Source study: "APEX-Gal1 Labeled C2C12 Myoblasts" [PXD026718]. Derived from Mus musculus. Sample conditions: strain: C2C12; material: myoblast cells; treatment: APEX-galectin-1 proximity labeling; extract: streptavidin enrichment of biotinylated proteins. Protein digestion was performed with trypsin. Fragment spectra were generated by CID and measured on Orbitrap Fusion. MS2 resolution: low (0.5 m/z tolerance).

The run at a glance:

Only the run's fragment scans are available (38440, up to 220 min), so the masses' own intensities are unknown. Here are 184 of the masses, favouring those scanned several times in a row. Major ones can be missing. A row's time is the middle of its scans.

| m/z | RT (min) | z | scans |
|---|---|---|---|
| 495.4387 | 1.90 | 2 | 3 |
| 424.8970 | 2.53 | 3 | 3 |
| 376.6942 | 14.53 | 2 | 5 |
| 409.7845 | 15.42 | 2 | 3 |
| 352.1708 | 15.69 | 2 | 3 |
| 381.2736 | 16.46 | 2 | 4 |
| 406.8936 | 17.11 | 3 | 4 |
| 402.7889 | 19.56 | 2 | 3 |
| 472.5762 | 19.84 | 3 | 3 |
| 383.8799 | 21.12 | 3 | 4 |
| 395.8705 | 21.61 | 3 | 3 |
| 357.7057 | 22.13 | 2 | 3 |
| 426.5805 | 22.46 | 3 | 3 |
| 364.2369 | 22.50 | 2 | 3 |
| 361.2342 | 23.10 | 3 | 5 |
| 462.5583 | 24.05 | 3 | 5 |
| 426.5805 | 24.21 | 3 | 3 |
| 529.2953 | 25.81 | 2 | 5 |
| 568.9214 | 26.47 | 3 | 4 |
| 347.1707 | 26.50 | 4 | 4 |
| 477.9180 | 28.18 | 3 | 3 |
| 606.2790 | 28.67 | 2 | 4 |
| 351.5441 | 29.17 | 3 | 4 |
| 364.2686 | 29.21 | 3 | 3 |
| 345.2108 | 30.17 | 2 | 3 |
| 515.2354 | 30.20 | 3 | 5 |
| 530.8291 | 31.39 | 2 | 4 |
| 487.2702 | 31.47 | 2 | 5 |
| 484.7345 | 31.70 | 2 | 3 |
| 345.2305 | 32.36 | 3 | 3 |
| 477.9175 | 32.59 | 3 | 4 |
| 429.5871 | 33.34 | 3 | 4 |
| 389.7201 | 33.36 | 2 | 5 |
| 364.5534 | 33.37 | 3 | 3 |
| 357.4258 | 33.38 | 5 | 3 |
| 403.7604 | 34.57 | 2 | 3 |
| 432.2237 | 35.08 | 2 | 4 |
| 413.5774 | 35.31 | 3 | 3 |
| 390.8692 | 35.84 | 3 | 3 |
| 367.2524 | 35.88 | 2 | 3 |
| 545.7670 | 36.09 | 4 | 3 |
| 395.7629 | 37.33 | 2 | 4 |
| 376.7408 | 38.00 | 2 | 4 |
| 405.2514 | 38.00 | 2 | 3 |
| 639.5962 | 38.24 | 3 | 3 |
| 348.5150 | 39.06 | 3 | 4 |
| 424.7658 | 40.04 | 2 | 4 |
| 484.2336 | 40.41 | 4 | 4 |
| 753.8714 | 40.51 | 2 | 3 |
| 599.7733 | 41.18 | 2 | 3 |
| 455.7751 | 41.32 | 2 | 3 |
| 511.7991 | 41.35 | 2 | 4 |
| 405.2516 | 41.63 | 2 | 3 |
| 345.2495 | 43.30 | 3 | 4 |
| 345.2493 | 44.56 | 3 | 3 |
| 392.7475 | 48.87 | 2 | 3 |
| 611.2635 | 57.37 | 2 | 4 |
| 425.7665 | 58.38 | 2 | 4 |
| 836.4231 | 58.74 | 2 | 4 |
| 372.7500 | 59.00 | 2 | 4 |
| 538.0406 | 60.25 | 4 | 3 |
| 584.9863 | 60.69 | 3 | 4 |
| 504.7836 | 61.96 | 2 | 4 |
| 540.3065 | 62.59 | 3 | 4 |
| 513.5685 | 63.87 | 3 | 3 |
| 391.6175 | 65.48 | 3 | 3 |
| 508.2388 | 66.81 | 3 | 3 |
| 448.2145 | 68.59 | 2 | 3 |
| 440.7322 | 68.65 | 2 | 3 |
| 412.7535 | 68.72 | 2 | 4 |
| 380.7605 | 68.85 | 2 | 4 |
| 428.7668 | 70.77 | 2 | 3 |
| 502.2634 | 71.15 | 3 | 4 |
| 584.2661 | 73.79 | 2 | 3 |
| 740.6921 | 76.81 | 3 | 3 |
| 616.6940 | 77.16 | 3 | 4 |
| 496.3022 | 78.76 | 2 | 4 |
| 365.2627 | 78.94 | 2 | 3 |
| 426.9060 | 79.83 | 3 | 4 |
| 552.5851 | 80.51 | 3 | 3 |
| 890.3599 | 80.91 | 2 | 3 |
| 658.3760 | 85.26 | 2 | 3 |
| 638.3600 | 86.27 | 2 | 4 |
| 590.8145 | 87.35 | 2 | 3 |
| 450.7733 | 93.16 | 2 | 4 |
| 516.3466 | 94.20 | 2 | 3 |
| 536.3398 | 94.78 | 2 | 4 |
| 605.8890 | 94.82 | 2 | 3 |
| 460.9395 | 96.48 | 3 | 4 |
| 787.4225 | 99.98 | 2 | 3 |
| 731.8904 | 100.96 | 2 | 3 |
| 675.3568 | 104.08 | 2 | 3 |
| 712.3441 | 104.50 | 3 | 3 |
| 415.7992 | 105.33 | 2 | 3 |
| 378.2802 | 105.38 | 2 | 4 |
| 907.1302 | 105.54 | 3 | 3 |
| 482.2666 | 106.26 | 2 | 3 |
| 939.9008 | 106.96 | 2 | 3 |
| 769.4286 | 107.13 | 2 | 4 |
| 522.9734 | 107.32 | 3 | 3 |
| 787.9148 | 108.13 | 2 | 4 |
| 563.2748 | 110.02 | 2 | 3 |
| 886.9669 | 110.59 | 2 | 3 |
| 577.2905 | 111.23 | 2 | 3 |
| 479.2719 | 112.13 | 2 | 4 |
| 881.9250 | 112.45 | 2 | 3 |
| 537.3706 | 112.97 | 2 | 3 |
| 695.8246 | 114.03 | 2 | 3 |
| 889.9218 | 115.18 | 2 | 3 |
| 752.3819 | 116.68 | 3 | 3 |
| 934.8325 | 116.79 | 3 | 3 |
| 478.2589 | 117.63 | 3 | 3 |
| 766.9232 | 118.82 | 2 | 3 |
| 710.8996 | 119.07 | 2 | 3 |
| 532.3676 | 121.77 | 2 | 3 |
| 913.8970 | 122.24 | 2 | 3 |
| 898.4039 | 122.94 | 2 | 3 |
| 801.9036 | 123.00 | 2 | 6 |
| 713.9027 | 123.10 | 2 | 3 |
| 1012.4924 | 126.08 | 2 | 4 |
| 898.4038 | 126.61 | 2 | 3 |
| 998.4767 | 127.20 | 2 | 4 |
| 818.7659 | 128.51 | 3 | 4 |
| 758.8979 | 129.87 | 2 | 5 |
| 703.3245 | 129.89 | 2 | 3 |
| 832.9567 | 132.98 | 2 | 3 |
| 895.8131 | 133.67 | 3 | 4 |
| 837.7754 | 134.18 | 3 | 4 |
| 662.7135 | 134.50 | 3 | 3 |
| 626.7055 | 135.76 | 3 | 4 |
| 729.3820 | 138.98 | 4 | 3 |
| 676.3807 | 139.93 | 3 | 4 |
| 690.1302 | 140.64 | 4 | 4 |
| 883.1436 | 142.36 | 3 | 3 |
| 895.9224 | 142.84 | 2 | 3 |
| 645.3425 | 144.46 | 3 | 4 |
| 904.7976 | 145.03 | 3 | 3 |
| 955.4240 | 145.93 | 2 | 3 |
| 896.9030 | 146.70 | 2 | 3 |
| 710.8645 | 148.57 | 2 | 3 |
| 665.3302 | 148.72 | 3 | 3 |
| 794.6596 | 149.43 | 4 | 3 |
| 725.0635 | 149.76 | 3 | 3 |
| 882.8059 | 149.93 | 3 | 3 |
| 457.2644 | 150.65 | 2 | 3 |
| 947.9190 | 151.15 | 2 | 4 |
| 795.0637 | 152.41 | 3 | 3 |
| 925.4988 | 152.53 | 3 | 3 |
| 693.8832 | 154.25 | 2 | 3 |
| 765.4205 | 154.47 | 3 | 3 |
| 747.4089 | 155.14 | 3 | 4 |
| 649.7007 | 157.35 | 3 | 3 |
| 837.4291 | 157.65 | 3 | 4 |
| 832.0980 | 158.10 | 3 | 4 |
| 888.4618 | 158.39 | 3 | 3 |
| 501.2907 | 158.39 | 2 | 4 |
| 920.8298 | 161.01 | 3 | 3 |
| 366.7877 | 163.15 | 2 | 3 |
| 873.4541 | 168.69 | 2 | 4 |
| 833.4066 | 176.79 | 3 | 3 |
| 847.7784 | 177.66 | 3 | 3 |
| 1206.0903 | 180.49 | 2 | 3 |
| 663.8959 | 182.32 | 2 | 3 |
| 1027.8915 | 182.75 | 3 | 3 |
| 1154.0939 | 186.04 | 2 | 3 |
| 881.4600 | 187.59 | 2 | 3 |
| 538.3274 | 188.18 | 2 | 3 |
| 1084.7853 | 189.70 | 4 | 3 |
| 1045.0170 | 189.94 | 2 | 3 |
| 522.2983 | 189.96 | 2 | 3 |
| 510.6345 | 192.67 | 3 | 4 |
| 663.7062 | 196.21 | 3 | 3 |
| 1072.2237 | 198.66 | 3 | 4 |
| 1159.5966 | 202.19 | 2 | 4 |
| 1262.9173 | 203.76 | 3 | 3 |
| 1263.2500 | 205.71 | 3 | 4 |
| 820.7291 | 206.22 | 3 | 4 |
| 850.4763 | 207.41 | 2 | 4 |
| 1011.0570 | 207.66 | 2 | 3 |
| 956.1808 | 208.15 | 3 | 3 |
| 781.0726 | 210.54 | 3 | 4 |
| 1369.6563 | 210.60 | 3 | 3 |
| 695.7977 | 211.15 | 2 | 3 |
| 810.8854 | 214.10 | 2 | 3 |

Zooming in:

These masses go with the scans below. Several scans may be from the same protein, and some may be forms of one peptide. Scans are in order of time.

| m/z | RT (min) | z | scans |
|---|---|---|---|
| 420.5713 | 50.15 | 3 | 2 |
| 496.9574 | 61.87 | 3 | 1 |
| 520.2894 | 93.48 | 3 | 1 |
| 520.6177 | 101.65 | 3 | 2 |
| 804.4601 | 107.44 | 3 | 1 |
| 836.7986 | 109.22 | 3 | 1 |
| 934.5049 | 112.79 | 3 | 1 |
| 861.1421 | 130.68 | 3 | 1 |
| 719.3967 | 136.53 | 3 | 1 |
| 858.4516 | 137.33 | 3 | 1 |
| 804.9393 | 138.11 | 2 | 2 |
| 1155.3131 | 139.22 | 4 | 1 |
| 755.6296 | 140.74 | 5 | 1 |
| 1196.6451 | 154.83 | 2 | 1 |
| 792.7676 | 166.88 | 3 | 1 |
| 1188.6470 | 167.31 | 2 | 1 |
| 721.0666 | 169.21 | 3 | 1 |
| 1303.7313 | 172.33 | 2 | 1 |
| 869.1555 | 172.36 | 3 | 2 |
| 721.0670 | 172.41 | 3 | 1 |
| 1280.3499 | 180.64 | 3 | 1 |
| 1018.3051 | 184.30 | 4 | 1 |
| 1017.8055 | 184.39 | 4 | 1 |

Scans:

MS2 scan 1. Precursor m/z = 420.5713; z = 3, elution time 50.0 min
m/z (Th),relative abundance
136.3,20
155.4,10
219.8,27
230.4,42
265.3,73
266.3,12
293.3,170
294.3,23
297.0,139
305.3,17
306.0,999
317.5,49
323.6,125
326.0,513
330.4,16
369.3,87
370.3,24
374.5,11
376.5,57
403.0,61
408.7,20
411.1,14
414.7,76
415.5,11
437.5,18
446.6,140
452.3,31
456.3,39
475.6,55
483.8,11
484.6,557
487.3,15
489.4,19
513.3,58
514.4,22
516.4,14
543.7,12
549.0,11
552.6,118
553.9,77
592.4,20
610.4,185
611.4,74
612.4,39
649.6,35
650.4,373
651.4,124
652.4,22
Fragment assignments: 306.0: y6++ | 484.6: y7++ | 326.0: b3++ | 650.4: b3+ | 610.4: y6+ | 293.3: b2+ | 446.6: b6++ | 297.0: y6-H2O++ or y6-NH3++ | 323.6: y7+++ | 651.4: b3+ isotope | 369.3: y3+ | 611.4: y6+ isotope | 265.3: a2+ | 403.0: b5++ | 513.3: y5+ | 456.3: y4+ | 370.3: y3+ isotope | 514.4: y5+ isotope | 592.4: y6-H2O+
Best hit: YEK(tmt)PGSPPR - 99%
From: Fibronectin (Fn1, P11276)

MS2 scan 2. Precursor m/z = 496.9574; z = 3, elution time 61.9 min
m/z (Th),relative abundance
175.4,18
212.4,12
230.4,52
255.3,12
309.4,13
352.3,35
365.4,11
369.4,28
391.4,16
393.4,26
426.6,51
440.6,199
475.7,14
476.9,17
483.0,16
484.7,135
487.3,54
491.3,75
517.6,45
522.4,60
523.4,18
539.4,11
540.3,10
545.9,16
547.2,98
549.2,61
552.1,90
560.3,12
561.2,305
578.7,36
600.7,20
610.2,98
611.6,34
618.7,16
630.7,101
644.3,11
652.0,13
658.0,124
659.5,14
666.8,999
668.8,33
Relative to scan 1, the neutral mass is about 229.16 Da heavier. Shared peaks include scan 1's y3+ and y7++. Shifted by that mass, divided by the ion's charge: scan 1's b2+ to 522.4, b3++ to 440.6, b5++ to 517.6, b6++ to 561.2.
Fragment assignments: 561.2: b6++ | 440.6: b3++ | 484.7: y7++ | 658.0: b8++ | 552.1: b6-H2O++ | 491.3: prec-H2O+++ | 549.2: y8++ | 522.4: b2+ | 517.6: b5++ | 352.3: y3-NH3+ | 369.4: y3+ | 393.4: b1+ | 523.4: b2+ isotope
Best hit: (tmt)-YEK(tmt)PGSPPR - 95%
From: Fibronectin (Fn1, P11276)

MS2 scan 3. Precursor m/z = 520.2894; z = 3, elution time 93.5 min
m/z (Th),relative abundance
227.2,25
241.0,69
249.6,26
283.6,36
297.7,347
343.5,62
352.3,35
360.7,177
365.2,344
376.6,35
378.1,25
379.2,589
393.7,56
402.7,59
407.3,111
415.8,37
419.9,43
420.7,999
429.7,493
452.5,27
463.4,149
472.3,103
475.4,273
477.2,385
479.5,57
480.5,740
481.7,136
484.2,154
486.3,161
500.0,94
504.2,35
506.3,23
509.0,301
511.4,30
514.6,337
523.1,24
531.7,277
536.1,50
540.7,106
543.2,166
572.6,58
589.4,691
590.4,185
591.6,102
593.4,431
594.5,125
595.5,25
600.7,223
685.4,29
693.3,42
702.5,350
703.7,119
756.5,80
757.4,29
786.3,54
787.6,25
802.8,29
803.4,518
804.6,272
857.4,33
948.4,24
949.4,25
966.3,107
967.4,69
Fragment assignments: 480.5: b2+ | 589.4: y5+ | 379.2: b4++ | 803.4: y7+ | 429.7: b5++ | 593.4: b3+ | 477.2: b6-H2O++ | 702.5: y6+ | 297.7: b3++ | 514.6: prec-H2O+++ | 475.4: y4+ | 804.6: y7+ isotope | 600.7: b8++ | 590.4: y5+ isotope | 543.2: b7++ | 486.3: b6++ | 484.2: y8++ | 481.7: b2+ isotope | 594.5: b3+ isotope | 966.3: y8+ | 540.7: y9++ | 756.5: b4+ | 967.4: y8+ isotope | 693.3: b10++ | 757.4: b4+ isotope | 452.5: a2+
Best hit: (tmt)-IHLYTLNDNAR - 99%
From: Fibronectin (Fn1, P11276)

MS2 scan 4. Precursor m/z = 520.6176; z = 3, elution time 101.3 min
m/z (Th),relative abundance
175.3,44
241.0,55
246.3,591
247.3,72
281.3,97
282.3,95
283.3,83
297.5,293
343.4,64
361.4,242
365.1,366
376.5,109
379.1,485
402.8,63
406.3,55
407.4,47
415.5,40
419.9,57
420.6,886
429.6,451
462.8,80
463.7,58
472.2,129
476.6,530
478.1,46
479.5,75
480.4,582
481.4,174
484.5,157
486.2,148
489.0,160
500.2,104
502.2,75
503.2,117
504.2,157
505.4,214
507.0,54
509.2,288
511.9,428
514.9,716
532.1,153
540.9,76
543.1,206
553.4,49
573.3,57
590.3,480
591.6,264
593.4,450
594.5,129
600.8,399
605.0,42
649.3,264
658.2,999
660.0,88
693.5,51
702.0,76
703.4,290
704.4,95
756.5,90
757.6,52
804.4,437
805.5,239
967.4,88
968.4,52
Compared with scan 3, the neutral mass is about 0.98 Da heavier. The peaks in common include that scan's b4++, b5++, b6++, b7++, b8++, b10++, y8++ and y9++.
Fragment assignments: 658.2: b9++ | 514.9: prec-H2O+++ | 246.3: y2+ | 480.4: b2+ | 379.1: b4++ | 590.3: y5+ | 429.6: b5++ | 593.4: b3+ | 804.4: y7+ | 600.8: b8++ | 297.5: b3++ | 703.4: y6+ | 591.6: b8-H2O++ | 361.4: y3+ | 805.5: y7+ isotope | 543.1: b7++ | 481.4: b2+ isotope | 484.5: y8++ | 532.1: y9-H2O++ | 486.2: b6++ | 594.5: b3+ isotope | 704.4: y6+ isotope | 756.5: b4+ | 967.4: y8+ | 540.9: y9++ | 402.8: y7++ | 573.3: y5-NH3+ | 241.0: b2++ | 757.6: b4+ isotope | 968.4: y8+ isotope | 693.5: b10++ | 175.3: y1+
Best hit: (tmt)-IHLYTLNDN(deam)AR - 98%
From: Fibronectin (Fn1, P11276)

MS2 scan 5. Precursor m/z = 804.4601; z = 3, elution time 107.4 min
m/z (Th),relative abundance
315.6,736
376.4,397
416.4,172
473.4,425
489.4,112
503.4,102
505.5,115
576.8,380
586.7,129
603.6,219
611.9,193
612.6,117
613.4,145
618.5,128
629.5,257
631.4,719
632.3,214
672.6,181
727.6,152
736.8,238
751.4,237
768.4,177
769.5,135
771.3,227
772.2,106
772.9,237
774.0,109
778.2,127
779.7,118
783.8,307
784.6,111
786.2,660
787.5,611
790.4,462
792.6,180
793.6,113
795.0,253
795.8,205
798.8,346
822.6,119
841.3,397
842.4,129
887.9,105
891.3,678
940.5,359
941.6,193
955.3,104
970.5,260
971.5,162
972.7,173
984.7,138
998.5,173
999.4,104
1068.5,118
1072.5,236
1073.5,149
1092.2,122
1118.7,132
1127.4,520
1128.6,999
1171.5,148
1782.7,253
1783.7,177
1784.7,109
Fragment assignments: 315.6: y3++ | 631.4: b4+ | 891.3: y14++ | 786.2: y12++ | 473.4: y2+ | 376.4: y1+ | 841.3: b6+ | 940.5: b7+ | 798.8: prec-H2O+++ | 629.5: y3+ | 736.8: y11++ | 1072.5: y7+ | 632.3: b4+ isotope | 941.6: b7+ isotope | 611.9: b10-H2O++ | 672.6: y10++ | 998.5: y16++ | 416.4: b2+ | 727.6: y11-H2O++ or y4-NH3+ | 1073.5: y7+ isotope | 1171.5: y8+ | 778.2: b13++ | 1068.5: b8+ | 955.3: y15++ | 503.4: b3+
Best hit: (tmt)-GESQPLVQTAVTNIDRPK(tmt) - 99%
From: Fibronectin (Fn1, P11276)

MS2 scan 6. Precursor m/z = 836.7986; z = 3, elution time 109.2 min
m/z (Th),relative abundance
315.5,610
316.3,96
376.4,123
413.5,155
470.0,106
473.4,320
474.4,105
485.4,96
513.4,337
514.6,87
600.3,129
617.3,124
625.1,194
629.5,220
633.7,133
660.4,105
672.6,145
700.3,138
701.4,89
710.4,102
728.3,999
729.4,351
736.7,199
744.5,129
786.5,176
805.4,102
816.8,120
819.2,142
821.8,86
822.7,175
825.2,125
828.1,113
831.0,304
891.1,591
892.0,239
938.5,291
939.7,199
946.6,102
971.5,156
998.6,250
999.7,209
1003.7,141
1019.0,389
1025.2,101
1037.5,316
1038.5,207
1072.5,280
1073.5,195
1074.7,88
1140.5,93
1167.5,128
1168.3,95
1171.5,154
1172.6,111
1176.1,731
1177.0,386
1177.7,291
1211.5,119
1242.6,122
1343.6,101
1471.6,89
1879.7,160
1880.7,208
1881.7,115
Against scan 5, this peptide measures about 97.02 Da heavier. Recurring here: scan 5's y3+, y3++, y7+, y8+, y10++, y11++, y14++ and y16++. Moved by the same mass: scan 5's b2+ to 513.4 (b3+ here), b3+ to 600.3 (b4+ here), b6+ to 938.5 (b7+ here), b7+ to 1037.5 (b8+ here).
Fragment assignments: 728.3: b5+ or y18+++ | 315.5: y3++ | 891.1: y14++ | 513.4: b3+ | 473.4: y2+ | 1037.5: b8+ | 831.0: prec-H2O+++ | 938.5: b7+ | 1072.5: y7+ | 998.6: y16++ | 629.5: y3+ | 1038.5: b8+ isotope | 736.7: y11++ | 1073.5: y7+ isotope | 971.5: y6+ | 1171.5: y8+ | 672.6: y10++ | 700.3: a5+ | 633.7: b10++ | 744.5: y4+ | 600.3: b4+ | 376.4: y1+ | 1242.6: y9+ | 1172.6: y8+ isotope | 470.0: b7++ | 474.4: y2+ isotope | 485.4: a3+ or y11-H2O+++
Best hit: (tmt)-N(-nh3)GESQPLVQTAVTNIDRPK(tmt) - 55%; or (tmt)-NGESQ(-nh3)PLVQTAVTNIDRPK(tmt) - 15%
The site of the modification is ambiguous.
From: Fibronectin (Fn1, P11276), if the peptide is right

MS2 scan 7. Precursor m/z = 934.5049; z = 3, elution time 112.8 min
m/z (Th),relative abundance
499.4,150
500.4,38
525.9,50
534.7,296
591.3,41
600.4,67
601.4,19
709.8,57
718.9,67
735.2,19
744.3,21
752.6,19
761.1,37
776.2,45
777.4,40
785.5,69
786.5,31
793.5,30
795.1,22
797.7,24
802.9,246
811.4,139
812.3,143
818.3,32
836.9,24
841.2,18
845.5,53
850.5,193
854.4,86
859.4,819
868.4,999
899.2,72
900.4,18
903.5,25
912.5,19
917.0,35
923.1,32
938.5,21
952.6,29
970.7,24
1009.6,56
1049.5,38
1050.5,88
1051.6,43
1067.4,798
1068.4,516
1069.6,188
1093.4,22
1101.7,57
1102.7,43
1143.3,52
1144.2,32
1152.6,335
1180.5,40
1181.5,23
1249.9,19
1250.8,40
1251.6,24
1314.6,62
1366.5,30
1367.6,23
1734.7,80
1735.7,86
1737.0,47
Fragment assignments: 868.4: b14++ | 859.4: b14-H2O++ or b14-NH3++ | 1067.4: y10+ | 1068.4: y10+ isotope | 1152.6: b20++ | 534.7: y10++ | 802.9: b13-NH3++ or b13-H2O++ | 499.4: y4+ | 811.4: b13++ | 1050.5: y10-NH3+ | 1735.7: b14+ isotope | 1734.7: b14+ | 785.5: y7+ | 600.4: y5+ | 1101.7: b19++ | 776.2: b12++ | 1051.6: y10-NH3+ isotope | 1180.5: y11+ | 500.4: y4+ isotope | 1049.5: y10-H2O+ | 786.5: y7+ isotope | 903.5: b6+ | 797.7: y15++ | 1181.5: y11+ isotope | 601.4: y5+ isotope
Best hit: TK(tmt)TETITGFQVDAIPANGQTPVQR - 99%
From: Fibronectin (Fn1, P11276)

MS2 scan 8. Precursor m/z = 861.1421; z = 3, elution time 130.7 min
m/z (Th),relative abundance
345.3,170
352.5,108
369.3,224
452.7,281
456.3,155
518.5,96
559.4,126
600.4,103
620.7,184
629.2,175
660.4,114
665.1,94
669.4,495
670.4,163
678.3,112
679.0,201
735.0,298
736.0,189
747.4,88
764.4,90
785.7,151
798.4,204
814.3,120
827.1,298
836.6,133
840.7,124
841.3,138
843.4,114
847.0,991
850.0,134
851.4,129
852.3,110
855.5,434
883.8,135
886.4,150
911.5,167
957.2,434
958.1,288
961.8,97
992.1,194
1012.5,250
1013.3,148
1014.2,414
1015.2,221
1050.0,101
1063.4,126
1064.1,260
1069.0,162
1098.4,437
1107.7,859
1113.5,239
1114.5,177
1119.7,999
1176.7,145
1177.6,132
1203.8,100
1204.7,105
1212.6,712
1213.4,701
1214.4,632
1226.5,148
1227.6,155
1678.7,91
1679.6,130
Fragment assignments: 669.4: y6+ | 855.5: prec-H2O+++ | 957.2: b16++ | 1014.2: b17++ | 735.0: b12++ | 827.1: b14-H2O++ | 1012.5: y9+ | 1113.5: y10+ | 369.3: y3+ | 798.4: y7+ | 1114.5: y10+ isotope | 345.3: b1+ | 911.5: y8+ | 670.4: y6+ isotope | 1069.0: y20++ | 456.3: y4+ | 785.7: b13++ | 886.4: b6-NH3+ | 1226.5: y11+ | 1063.4: b18++ | 559.4: b3+ | 660.4: b4+ | 678.3: b11++ | 600.4: b9++ | 961.8: y18++ | 1678.7: y16+ | 747.4: b5+
Best hit: (tmt)-DTLTSRPAQGVITTLENVSPPR - 99%
From: Fibronectin (Fn1, P11276)

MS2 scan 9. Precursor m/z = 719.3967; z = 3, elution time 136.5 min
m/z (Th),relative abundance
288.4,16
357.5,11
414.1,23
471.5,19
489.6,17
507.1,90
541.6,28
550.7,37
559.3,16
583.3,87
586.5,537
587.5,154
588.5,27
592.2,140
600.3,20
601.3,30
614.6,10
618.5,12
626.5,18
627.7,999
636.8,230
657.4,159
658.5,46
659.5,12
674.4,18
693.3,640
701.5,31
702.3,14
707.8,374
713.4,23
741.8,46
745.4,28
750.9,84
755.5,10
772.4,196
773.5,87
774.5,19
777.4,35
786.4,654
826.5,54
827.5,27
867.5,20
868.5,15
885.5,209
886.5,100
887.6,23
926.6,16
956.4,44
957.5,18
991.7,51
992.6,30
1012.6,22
Fragment assignments: 627.7: b11-H2O++ | 786.4: b14++ | 693.3: b12++ | 586.5: y5+ | 636.8: b11++ | 885.5: y8+ | 772.4: y7+ | 657.4: y6+ | 587.5: y5+ isotope | 592.2: b10-H2O++ | 886.5: y8+ isotope | 507.1: b8++ | 773.5: y7+ isotope | 750.9: b13++ | 826.5: b6+ | 991.7: b18++ | 658.5: y6+ isotope | 956.4: y9+ | 541.6: b9-H2O++ | 827.5: b6+ isotope | 1012.6: b8+ | 957.5: y9+ isotope
Best hit: (tmt)-SSPVIIDASTAIDAPSNLR - 99%
From: Fibronectin (Fn1, P11276)

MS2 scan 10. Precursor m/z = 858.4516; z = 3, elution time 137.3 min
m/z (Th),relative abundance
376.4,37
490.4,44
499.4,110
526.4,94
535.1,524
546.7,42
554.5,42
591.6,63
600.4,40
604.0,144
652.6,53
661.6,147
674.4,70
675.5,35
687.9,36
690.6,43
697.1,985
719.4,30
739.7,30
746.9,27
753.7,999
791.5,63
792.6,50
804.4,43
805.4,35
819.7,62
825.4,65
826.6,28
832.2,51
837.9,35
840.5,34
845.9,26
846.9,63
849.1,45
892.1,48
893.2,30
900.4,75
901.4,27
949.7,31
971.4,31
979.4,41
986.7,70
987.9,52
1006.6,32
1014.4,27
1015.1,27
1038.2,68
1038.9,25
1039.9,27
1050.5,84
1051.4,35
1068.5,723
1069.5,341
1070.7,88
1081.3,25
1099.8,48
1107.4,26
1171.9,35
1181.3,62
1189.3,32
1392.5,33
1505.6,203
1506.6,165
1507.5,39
Compared with scan 7, the neutral mass is about 228.16 Da lighter. Recurring here: scan 7's y4+, y5+ and y10++. Shifted by that mass, divided by the ion's charge: scan 7's b12++ to 661.6 (b10++ here), b13++ to 697.1 (b11++ here), b20++ to 1038.2 (b18++ here).
Fragment assignments: 753.7: b12++ | 697.1: b11++ | 1068.5: y10+ | 535.1: y10++ | 1069.5: y10+ isotope | 1505.6: b12+ | 1506.6: b12+ isotope | 661.6: b10++ | 604.0: b9++ | 499.4: y4+ | 1050.5: y10-H2O+ | 900.4: y8+ | 674.4: b4+ | 1038.2: b18++ | 979.4: b7+ | 600.4: y5+ | 675.5: b4+ isotope | 1051.4: y10-H2O+ isotope | 1392.5: b11+ | 971.4: y9+ | 901.4: y8+ isotope | 1107.4: b8+
Best hit: (tmt)-TETITGFQVDAIPAN(deam)GQTPVQR - 90%; or (tmt)-TETITGFQVDAIPANGQ(deam)TPVQR - 5%
The site of the modification is ambiguous.
From: Fibronectin (Fn1, P11276)

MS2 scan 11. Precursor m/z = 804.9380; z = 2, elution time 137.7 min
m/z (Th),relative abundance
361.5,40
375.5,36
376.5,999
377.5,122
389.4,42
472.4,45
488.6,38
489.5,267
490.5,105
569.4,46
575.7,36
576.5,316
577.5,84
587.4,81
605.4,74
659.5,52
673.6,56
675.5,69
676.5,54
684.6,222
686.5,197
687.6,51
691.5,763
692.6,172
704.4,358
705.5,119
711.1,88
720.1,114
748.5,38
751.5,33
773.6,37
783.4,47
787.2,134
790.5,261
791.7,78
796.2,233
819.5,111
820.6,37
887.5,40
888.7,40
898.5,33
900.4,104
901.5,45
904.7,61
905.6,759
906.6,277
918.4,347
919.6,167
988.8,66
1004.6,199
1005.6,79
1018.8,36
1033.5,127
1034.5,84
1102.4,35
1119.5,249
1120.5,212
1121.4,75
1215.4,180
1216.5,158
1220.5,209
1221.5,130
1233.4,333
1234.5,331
Fragment assignments: 376.5: y1+ | 691.5: y4+ | 905.6: y6+ | 704.4: b7+ | 918.4: b9+ | 1233.4: b12+ | 576.5: y3+ | 906.6: y6+ isotope | 489.5: y2+ | 790.5: y5+ | 1119.5: y8+ | 796.2: prec-H2O++ | 684.6: y10++ | 1220.5: y9+ | 1004.6: y7+ | 686.5: b7-H2O+ | 1215.4: b12-H2O+ | 692.6: y4+ isotope | 919.6: b9+ isotope | 1216.5: b12-H2O+ isotope | 1221.5: y9+ isotope | 1033.5: b10+ | 377.5: y1+ isotope | 705.5: b7+ isotope | 720.1: y11++ | 819.5: b8+ | 490.5: y2+ isotope | 900.4: b9-H2O+ | 1034.5: b10+ isotope | 577.5: y3+ isotope | 1005.6: y7+ isotope | 605.4: b6+ | 687.6: b7-H2O+ isotope | 901.5: b9-H2O+ isotope | 887.5: y6-H2O+ | 820.6: b8+ isotope
Best hit: GLAFTDVDVDSIK(tmt) - 99%
From: Fibronectin (Fn1, P11276)

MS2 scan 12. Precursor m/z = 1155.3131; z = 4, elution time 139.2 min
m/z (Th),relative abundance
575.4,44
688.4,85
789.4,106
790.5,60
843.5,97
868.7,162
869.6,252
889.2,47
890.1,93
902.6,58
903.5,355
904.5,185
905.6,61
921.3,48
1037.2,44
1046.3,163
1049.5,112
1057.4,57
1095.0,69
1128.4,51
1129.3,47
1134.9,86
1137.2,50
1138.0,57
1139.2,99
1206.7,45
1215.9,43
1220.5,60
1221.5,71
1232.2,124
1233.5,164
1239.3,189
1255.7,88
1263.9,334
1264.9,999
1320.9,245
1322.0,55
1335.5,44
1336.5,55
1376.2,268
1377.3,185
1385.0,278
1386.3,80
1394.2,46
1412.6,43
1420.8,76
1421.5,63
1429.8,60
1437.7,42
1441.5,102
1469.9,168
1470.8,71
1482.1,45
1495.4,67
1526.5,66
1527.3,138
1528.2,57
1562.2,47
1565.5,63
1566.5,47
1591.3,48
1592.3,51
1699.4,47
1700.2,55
Fragment assignments: 903.5: b6+ | 1263.9: y22++ | 1385.0: y24++ | 1320.9: y23++ | 1239.3: y33+++ | 904.5: b6+ isotope | 1469.9: y26++ | 1046.3: b17++ | 789.4: b5+ | 1441.5: y25++ | 843.5: y22+++ | 688.4: b4+ | 1220.5: b9+ | 790.5: b5+ isotope | 1057.4: b8+ | 921.3: y7+ | 1699.4: y30++ | 1562.2: b27++ | 575.4: b3+ | 1437.7: y11+
Best hit: (tmt)-TPFITNPGYDTENGIQLPGTTHQQPSVGQQM(ox)IFEEHGFR via the M+1 peak - 70%; or (tmt)-TPFITNPGYDTEN(deam)GIQLPGTTHQQPSVGQQM(ox)IFEEHGFR - 10%
From: Fibronectin (Fn1, P11276), if the peptide is right

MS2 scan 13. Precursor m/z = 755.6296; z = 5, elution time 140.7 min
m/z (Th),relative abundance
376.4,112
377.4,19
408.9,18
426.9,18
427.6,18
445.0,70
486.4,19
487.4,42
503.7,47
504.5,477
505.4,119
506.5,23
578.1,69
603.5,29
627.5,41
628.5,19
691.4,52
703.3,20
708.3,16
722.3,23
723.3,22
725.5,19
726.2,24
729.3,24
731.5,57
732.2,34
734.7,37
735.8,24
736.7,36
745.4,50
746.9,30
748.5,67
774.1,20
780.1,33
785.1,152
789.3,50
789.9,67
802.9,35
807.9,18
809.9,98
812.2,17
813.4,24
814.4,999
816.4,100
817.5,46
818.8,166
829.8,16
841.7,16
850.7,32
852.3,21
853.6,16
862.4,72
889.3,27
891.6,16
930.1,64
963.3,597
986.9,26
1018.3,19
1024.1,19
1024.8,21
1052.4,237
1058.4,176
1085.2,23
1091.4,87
Fragment assignments: 963.3: b24+++ | 504.5: y2+ | 1058.4: b27+++ | 505.4: y2+ isotope | 376.4: y1+ | 816.4: b5+ or b20+++ | 1091.4: b28+++ | 603.5: y3+ | 377.4: y1+ isotope
Best hit: (tmt)-KTDELPQLVTLPHPNLHGPEILDVPSTVQK(tmt) - 35%; or K(tmt)TDELPQLVTLPHPNLHGPEILDVPSTVQK(tmt) - 5%
The site of the modification is ambiguous.
From: Fibronectin (Fn1, P11276), if the peptide is right

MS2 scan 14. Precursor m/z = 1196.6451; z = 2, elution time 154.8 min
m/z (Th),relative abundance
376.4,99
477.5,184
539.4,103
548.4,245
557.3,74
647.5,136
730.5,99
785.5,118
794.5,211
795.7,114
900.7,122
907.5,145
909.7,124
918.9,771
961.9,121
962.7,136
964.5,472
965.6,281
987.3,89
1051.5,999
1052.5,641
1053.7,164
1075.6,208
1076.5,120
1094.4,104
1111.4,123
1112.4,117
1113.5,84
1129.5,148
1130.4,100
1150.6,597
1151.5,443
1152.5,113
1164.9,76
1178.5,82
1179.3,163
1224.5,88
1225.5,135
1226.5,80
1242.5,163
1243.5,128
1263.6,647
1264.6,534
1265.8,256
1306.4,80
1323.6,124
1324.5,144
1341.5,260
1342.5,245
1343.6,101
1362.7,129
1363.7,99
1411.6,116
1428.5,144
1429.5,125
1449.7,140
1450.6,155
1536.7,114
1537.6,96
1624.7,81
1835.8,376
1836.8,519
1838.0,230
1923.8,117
Fragment assignments: 1051.5: y8+ | 918.9: y16++ | 1263.6: y10+ | 1052.5: y8+ isotope | 1150.6: y9+ | 1264.6: y10+ isotope | 1836.8: y16+ isotope | 964.5: y7+ | 1151.5: y9+ isotope | 1835.8: y16+ | 965.6: y7+ isotope | 1341.5: b13+ | 548.4: y3+ | 1342.5: b13+ isotope | 794.5: y5+ | 1075.6: y19++ | 477.5: y2+ | 1242.5: b12+ | 1450.6: y12+ isotope | 1129.5: b11+ | 907.5: y6+ | 1428.5: b14+ | 1324.5: b13-NH3+ | 1449.7: y12+ | 647.5: y4+ | 1225.5: b12-NH3+ | 1362.7: y11+ | 1243.5: b12+ isotope | 1429.5: b14+ isotope | 1323.6: b13-H2O+ | 1111.4: b11-H2O+ | 961.9: y17++ | 1411.6: b14-NH3+ | 1536.7: y13+ | 539.4: b5-H2O+ | 1130.4: b11+ isotope | 1363.7: y11+ isotope | 376.4: y1+ | 1537.6: y13+ isotope | 1224.5: b12-H2O+ | 1226.5: b12-NH3+ isotope | 557.3: b5+
Best hit: EINLSPDSSSVIVSGLM(ox)VATK(tmt) - 99%
From: Fibronectin (Fn1, P11276)

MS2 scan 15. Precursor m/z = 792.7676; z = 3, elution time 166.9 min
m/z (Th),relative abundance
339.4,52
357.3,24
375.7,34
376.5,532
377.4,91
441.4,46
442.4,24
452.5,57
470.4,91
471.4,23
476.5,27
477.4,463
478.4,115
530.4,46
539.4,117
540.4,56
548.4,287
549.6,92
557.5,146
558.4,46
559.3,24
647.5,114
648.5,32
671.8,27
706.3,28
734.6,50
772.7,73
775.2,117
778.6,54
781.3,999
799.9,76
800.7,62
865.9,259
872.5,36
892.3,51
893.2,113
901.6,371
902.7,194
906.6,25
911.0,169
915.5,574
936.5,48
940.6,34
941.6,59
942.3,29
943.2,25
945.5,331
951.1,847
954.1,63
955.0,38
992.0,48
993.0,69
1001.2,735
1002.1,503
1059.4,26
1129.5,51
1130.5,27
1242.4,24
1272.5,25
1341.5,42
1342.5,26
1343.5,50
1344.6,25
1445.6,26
Compared with scan 14, the neutral mass is about 15.99 Da lighter. Recurring here: that scan's b5+, y1+, y2+, y3+ and y4+. Moved by the same mass, divided by the ion's charge: that scan's y5+ to 778.6, y17++ to 954.1.
Fragment assignments: 1001.2: b20++ | 376.5: y1+ | 477.4: y2+ | 901.6: y16-H2O++ | 548.4: y3+ | 865.9: b17++ | 557.5: b5+ | 539.4: b5-H2O+ | 478.4: y2+ isotope | 647.5: y4+ | 549.6: y3+ isotope | 377.4: y1+ isotope | 470.4: b4+ | 799.9: b16++ | 954.1: y17++ | 941.6: b19-H2O++ | 778.6: y5+ | 530.4: y3-H2O+ | 558.4: b5+ isotope | 648.5: y4+ isotope | 357.3: b3+ | 471.4: b4+ isotope
Best hit: EINLSPDSSSVIVSGLMVATK(tmt) - 99%
From: Fibronectin (Fn1, P11276)

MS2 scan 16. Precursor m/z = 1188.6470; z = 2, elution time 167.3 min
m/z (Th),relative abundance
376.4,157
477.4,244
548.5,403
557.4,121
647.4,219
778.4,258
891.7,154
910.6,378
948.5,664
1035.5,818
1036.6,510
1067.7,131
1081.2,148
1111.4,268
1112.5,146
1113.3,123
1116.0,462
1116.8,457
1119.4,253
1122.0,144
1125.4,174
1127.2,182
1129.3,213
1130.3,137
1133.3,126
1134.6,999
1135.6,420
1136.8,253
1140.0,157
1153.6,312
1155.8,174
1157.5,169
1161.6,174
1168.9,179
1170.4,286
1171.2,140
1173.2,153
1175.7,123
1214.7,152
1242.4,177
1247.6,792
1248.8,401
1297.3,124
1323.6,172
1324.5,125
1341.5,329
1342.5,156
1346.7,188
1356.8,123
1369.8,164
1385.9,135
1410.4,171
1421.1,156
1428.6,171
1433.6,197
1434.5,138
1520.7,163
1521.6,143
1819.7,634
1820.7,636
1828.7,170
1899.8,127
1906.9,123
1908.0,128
Same neutral mass as scan 15, at another charge and at about the same time. The peaks in common include scan 15's b5+, y1+, y2+, y3+, y4+ and y5+.
Fragment assignments: 1134.6: y9+ | 1035.5: y8+ | 1247.6: y10+ | 948.5: y7+ | 1820.7: y16+ isotope | 1819.7: y16+ | 1036.6: y8+ isotope | 1135.6: y9+ isotope | 548.5: y3+ | 1248.8: y10+ isotope | 910.6: y16++ | 1341.5: b13+ | 1111.4: b11-H2O+ | 778.4: y5+ | 477.4: y2+ | 647.4: y4+ | 1129.3: b11+ | 1433.6: y12+ | 1346.7: y11+ | 1242.4: b12+ | 1323.6: b13-H2O+ | 1428.6: b14+ | 1828.7: b18+ | 1520.7: y13+ | 376.4: y1+ | 1342.5: b13+ isotope | 891.7: y6+ | 1521.6: y13+ isotope | 1434.5: y12+ isotope | 1130.3: b11+ isotope | 1067.7: y19++ | 1908.0: y17+ isotope | 1899.8: b19+ | 1906.9: y17+ | 557.4: b5+
Best hit: EINLSPDSSSVIVSGLMVATK(tmt) - 99%
From: Fibronectin (Fn1, P11276)

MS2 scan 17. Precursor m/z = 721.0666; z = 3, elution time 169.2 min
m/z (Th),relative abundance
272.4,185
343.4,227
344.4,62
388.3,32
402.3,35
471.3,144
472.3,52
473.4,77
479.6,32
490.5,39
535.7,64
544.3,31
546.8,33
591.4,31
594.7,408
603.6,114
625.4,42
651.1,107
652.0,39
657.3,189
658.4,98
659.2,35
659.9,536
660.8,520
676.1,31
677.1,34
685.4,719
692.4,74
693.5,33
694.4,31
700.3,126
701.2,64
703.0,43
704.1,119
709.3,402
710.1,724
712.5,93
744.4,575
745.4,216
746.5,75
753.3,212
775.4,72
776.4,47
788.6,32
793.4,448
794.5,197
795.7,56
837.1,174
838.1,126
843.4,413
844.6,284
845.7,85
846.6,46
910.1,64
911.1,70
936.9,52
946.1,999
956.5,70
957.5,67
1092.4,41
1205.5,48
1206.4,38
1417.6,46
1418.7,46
Fragment assignments: 744.4: y6+ | 659.9: b10++ | 793.4: b5+ | 843.4: y7+ | 709.3: b11++ | 844.6: y7+ isotope | 745.4: y6+ isotope | 753.3: b12++ | 794.5: b5+ isotope | 657.3: y5+ | 272.4: y2+ | 471.3: y4+ | 700.3: b11-H2O++ | 603.6: b9++ | 651.1: b10-H2O++ | 658.4: y5+ isotope | 692.4: b4+ | 775.4: b5-H2O+ | 956.5: y8+ | 910.1: b14++ | 776.4: b5-H2O+ isotope | 490.5: b2+ | 693.5: b4+ isotope | 546.8: b8++ | 591.4: b3+
Best hit: (tmt)-FLTTTPN(deam)SLLVSWQAPR - 90%
From: Fibronectin (Fn1, P11276)

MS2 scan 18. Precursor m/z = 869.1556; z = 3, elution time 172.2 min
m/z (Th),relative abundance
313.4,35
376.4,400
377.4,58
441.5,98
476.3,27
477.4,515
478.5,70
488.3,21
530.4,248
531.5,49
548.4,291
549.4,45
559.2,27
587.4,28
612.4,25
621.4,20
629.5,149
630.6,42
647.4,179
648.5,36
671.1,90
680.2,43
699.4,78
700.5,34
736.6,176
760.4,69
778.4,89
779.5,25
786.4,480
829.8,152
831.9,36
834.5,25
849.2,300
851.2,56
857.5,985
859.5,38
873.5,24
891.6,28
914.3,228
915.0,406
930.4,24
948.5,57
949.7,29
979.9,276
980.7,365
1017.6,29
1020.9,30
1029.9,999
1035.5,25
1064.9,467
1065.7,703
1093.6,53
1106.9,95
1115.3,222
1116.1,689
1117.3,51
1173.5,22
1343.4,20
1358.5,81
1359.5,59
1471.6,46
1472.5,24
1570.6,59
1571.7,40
Compared with scan 15, the neutral mass is about 229.16 Da heavier. The peaks in common include scan 15's y1+, y2+, y3+, y4+ and y5+. Moved by the same mass, divided by the ion's charge: that scan's b4+ to 699.4, b16++ to 914.3, b20++ to 1116.1.
Fragment assignments: 1029.9: b18++ | 1116.1: b20++ | 477.4: y2+ | 786.4: b5+ or b13++ | 1064.9: b19++ | 376.4: y1+ | 849.2: b15-H2O++ | 548.4: y3+ | 979.9: b17++ | 530.4: y3-H2O+ | 914.3: b16++ | 647.4: y4+ | 736.6: b12++ | 829.8: b14++ | 629.5: y4-H2O+ | 1106.9: b20-H2O++ | 671.1: b11-H2O++ | 778.4: y5+ | 1358.5: b11+ | 699.4: b4+ | 478.5: y2+ isotope | 760.4: y5-H2O+ | 1359.5: b11+ isotope | 377.4: y1+ isotope | 948.5: y7+ | 531.5: y3-H2O+ isotope | 549.4: y3+ isotope | 648.5: y4+ isotope | 700.5: b4+ isotope | 1017.6: y8-H2O+ | 891.6: y6+ | 779.5: y5+ isotope | 1035.5: y8+ | 873.5: y6-H2O+ | 621.4: b10-H2O++
Best hit: (tmt)-EINLSPDSSSVIVSGLMVATK(tmt) - 99%
From: Fibronectin (Fn1, P11276)

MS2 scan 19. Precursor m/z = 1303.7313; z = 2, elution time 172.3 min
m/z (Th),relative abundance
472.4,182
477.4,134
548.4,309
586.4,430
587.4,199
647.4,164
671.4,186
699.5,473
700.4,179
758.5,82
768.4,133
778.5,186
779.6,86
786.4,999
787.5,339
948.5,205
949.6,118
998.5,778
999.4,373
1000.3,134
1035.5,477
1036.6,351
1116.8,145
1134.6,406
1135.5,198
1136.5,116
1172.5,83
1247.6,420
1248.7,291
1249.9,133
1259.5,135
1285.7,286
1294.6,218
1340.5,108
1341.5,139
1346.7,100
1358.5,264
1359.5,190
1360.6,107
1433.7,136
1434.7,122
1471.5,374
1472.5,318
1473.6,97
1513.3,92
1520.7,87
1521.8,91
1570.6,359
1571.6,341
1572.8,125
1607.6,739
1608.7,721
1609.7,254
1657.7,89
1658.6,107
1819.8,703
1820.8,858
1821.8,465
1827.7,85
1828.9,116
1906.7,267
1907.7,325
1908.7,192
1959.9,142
Fragment assignments: 786.4: b5+ | 1820.8: y16+ isotope | 998.5: b7+ | 1607.6: y14+ | 1608.7: y14+ isotope | 1819.8: y16+ | 1035.5: y8+ | 699.5: b4+ | 586.4: b3+ | 1247.6: y10+ | 1134.6: y9+ | 1471.5: b12+ | 999.4: b7+ isotope | 1570.6: b13+ | 1036.6: y8+ isotope | 1571.6: b13+ isotope | 787.5: b5+ isotope | 1907.7: y17+ isotope | 1472.5: b12+ isotope | 548.4: y3+ | 1248.7: y10+ isotope | 1906.7: y17+ | 1358.5: b11+ | 948.5: y7+ | 587.4: b3+ isotope | 1135.5: y9+ isotope | 1359.5: b11+ isotope | 671.4: a4+ | 778.5: y5+ | 472.4: b2+ | 700.4: b4+ isotope | 647.4: y4+ | 1341.5: b11-NH3+ | 1433.7: y12+ | 1259.5: b10+ | 477.4: y2+ | 768.4: b5-H2O+ | 1434.7: y12+ isotope | 949.6: y7+ isotope | 1828.9: b16+ isotope | 1340.5: b11-H2O+ | 1658.6: b14+ isotope | 1346.7: y11+ | 1521.8: y13+ isotope | 1657.7: b14+ | 1520.7: y13+ | 779.6: y5+ isotope | 1827.7: b16+ | 1172.5: b9+ | 758.5: a5+
Best hit: (tmt)-EINLSPDSSSVIVSGLMVATK(tmt) via the M+1 peak - 99%
From: Fibronectin (Fn1, P11276)

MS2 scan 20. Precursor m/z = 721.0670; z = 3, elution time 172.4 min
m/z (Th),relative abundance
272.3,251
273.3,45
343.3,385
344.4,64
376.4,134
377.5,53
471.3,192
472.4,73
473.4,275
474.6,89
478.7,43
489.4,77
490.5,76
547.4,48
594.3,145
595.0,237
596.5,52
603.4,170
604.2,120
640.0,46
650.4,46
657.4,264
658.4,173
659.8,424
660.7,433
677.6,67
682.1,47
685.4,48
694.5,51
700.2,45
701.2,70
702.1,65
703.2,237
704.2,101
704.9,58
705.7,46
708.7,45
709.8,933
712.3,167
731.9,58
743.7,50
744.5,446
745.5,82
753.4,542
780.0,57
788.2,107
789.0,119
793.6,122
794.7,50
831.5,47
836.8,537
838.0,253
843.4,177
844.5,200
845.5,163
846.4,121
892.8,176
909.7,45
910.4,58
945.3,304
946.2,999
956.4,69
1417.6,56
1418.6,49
The same precursor as scan 17, but 3 min later. Recurring here: scan 17's b10++, b11++, b12++, y2+, y4+, y5+, y6+ and y7+.
Fragment assignments: 709.8: b11++ | 753.4: b12++ | 836.8: y15++ | 744.5: y6+ | 659.8: b10++ | 343.3: y3+ | 945.3: b15++ | 657.4: y5+ | 272.3: y2+ | 471.3: y4+ | 843.4: y7+ | 892.8: y16++ | 603.4: b9++ | 793.6: b5+ | 745.5: y6+ isotope | 794.7: b5+ isotope | 478.7: y8++
Best hit: (tmt)-FLTTTPN(deam)SLLVSWQAPR - 90%
From: Fibronectin (Fn1, P11276)

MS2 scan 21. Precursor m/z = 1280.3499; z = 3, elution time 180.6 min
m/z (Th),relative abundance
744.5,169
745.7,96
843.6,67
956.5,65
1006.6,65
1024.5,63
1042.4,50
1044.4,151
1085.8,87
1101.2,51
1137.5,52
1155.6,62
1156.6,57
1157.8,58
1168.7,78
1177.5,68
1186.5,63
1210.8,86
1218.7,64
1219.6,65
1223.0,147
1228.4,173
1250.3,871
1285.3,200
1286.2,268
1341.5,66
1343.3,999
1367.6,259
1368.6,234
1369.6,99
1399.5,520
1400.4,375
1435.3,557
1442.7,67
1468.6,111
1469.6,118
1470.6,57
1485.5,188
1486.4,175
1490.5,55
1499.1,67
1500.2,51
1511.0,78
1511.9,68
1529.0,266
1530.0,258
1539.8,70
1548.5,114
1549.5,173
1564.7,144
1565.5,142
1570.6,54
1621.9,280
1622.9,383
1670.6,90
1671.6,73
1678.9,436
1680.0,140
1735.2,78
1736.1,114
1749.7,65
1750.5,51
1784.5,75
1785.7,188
Against scan 20, the neutral mass is about 1677.85 Da heavier. The peaks in common include scan 20's y6+ and y7+. Shifted by that mass, divided by the ion's charge: that scan's b10++ to 1499.1 (b29++ here), b11++ to 1548.5 (b30++ here).
Fragment assignments: 1399.5: y25++ | 1678.9: y31++ | 1622.9: b17-NH3+ | 1621.9: y30++ or b17-H2O+ | 1529.0: y28++ | 1367.6: y12+ | 1368.6: y12+ isotope | 1285.3: y23++ or b25++ | 1485.5: y27++ | 744.5: y6+ | 1044.4: y18++ | 1564.7: y29++ | 1469.6: y13+ isotope | 1548.5: b30++ | 1468.6: y13+ | 1735.2: y32++ | 843.6: y7+ | 1499.1: b29++ | 1341.5: b14+ | 956.5: y8+ | 1024.5: b11-H2O+ | 1155.6: b12+ | 1157.8: y20++ | 1137.5: b12-H2O+ | 1042.4: b11+
Best hit: SSPVIIDASTAIDAPSNLRFLTTTPNSLLVSWQAPR - 99%
From: Fibronectin (Fn1, P11276)

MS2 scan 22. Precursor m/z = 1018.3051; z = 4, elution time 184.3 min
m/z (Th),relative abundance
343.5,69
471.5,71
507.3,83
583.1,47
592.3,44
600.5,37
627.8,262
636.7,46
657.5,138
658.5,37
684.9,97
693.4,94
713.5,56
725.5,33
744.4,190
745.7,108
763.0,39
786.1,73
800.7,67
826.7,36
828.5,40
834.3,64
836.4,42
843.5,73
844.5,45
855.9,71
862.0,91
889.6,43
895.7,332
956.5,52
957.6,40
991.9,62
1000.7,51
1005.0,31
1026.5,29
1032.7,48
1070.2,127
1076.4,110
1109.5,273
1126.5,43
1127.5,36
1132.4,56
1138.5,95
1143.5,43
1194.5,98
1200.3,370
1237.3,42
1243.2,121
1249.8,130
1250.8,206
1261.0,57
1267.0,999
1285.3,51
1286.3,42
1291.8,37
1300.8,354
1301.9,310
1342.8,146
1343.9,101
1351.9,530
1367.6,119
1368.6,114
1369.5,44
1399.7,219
Fragment assignments: 1300.8: b23++ | 895.7: y24+++ | 1399.7: b25++ or y25++ | 744.4: y6+ | 657.5: y5+ | 1249.8: y22++ | 1367.6: y12+ | 1368.6: y12+ isotope | 684.9: y12++ | 1138.5: y10-H2O+ | 843.5: y7+ | 713.5: b5+ | 956.5: y8+ | 1285.3: y23++ | 844.5: y7+ isotope | 957.6: y8+ isotope | 658.5: y5+ isotope | 600.5: b4+ | 826.7: b6+
Best hit: (tmt)-SSPVIIDASTAIDAPSNLRFLTTTPNSLLVSWQAPR via the M+2 peak - 85%; or (tmt)-SSPVIIDASTAIDAPSN(deam)LRFLTTTPNSLLVSWQAPR via the M+1 peak - 10%
Deamidation and a 13C precursor both add about 1 Da.
From: Fibronectin (Fn1, P11276)

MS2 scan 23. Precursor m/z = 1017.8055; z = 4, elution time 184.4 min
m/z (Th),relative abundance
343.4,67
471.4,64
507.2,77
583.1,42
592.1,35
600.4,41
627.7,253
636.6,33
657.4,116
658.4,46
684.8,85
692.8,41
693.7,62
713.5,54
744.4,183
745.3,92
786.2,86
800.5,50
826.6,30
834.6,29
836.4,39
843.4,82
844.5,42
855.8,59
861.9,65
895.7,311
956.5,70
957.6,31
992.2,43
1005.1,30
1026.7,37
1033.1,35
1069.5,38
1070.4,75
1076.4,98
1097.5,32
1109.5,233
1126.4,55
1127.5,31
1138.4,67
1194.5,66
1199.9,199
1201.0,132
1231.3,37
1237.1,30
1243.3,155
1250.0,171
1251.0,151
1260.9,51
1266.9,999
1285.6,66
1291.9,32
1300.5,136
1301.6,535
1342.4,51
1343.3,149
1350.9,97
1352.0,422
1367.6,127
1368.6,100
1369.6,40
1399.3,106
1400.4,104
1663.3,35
Compared with scan 21, this peptide measures about 229.17 Da heavier. Shared peaks include that scan's y6+, y7+, y8+, y12+ and y25++.
Fragment assignments: 895.7: y24+++ | 1199.9: b21++ | 744.4: y6+ | 1250.0: y22++ | 1300.5: b23++ | 1367.6: y12+ | 657.4: y5+ | 1399.3: y25++ | 1368.6: y12+ isotope | 745.3: y6+ isotope | 786.2: b14++ | 684.8: y12++ | 843.4: y7+ | 956.5: y8+ | 713.5: b5+ | 658.4: y5+ isotope | 844.5: y7+ isotope | 600.4: b4+ | 1291.9: b23-H2O++ | 957.6: y8+ isotope | 826.6: b6+
Best hit: (tmt)-SSPVIIDASTAIDAPSNLRFLTTTPNSLLVSWQAPR - 99%
From: Fibronectin (Fn1, P11276)

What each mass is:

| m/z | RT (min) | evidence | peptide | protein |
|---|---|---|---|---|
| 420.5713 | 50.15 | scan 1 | YEK(tmt)PGSPPR | Fn1 |
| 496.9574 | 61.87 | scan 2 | (tmt)-YEK(tmt)PGSPPR | Fn1 |
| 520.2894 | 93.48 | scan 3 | (tmt)-IHLYTLNDNAR | Fn1 |
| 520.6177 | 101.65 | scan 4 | (tmt)-IHLYTLNDN(deam)AR | Fn1 |
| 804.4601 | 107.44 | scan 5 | (tmt)-GESQPLVQTAVTNIDRPK(tmt) | Fn1 |
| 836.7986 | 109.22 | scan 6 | (tmt)-N(-nh3)GESQPLVQTAVTNIDRPK(tmt) (uncertain) | Fn1, if the peptide is right |
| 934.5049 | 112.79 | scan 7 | TK(tmt)TETITGFQVDAIPANGQTPVQR | Fn1 |
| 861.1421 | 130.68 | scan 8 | (tmt)-DTLTSRPAQGVITTLENVSPPR | Fn1 |
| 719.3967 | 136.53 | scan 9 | (tmt)-SSPVIIDASTAIDAPSNLR | Fn1 |
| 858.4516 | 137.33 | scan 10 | (tmt)-TETITGFQVDAIPAN(deam)GQTPVQR (site uncertain) | Fn1 |
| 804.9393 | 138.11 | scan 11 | GLAFTDVDVDSIK(tmt) | Fn1 |
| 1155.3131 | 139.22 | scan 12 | (tmt)-TPFITNPGYDTENGIQLPGTTHQQPSVGQQM(ox)IFEEHGFR via the M+1 peak (uncertain) | Fn1, if the peptide is right |
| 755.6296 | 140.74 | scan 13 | (tmt)-KTDELPQLVTLPHPNLHGPEILDVPSTVQK(tmt) (only a guess) | Fn1, if the peptide is right |
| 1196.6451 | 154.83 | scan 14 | EINLSPDSSSVIVSGLM(ox)VATK(tmt) | Fn1 |
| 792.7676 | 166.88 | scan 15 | EINLSPDSSSVIVSGLMVATK(tmt) | Fn1 |
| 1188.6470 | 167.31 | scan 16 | EINLSPDSSSVIVSGLMVATK(tmt) | Fn1 |
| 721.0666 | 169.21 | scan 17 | (tmt)-FLTTTPN(deam)SLLVSWQAPR | Fn1 |
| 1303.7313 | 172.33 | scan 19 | (tmt)-EINLSPDSSSVIVSGLMVATK(tmt) via the M+1 peak | Fn1 |
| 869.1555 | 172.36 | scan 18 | (tmt)-EINLSPDSSSVIVSGLMVATK(tmt) | Fn1 |
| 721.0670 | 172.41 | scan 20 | (tmt)-FLTTTPN(deam)SLLVSWQAPR | Fn1 |
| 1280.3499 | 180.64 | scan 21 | SSPVIIDASTAIDAPSNLRFLTTTPNSLLVSWQAPR | Fn1 |
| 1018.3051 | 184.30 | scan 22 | (tmt)-SSPVIIDASTAIDAPSNLRFLTTTPNSLLVSWQAPR via the M+2 peak | Fn1 |
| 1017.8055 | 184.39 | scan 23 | (tmt)-SSPVIIDASTAIDAPSNLRFLTTTPNSLLVSWQAPR | Fn1 |

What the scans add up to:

- Scans 1, 2, 3, 4, 5, 7, 8, 9, 10, 11, 14, 15, 16, 17, 18, 19, 20, 21, 22 and 23: 11 peptides of Fibronectin (Fn1, P11276). These scans cover residues 1709-1739, 1857-1877, 1887-1908, 1926-1949, 1971-2017 and 2027-2035 of its 2477 residues. Scans 6, 12 and 13 may belong here too.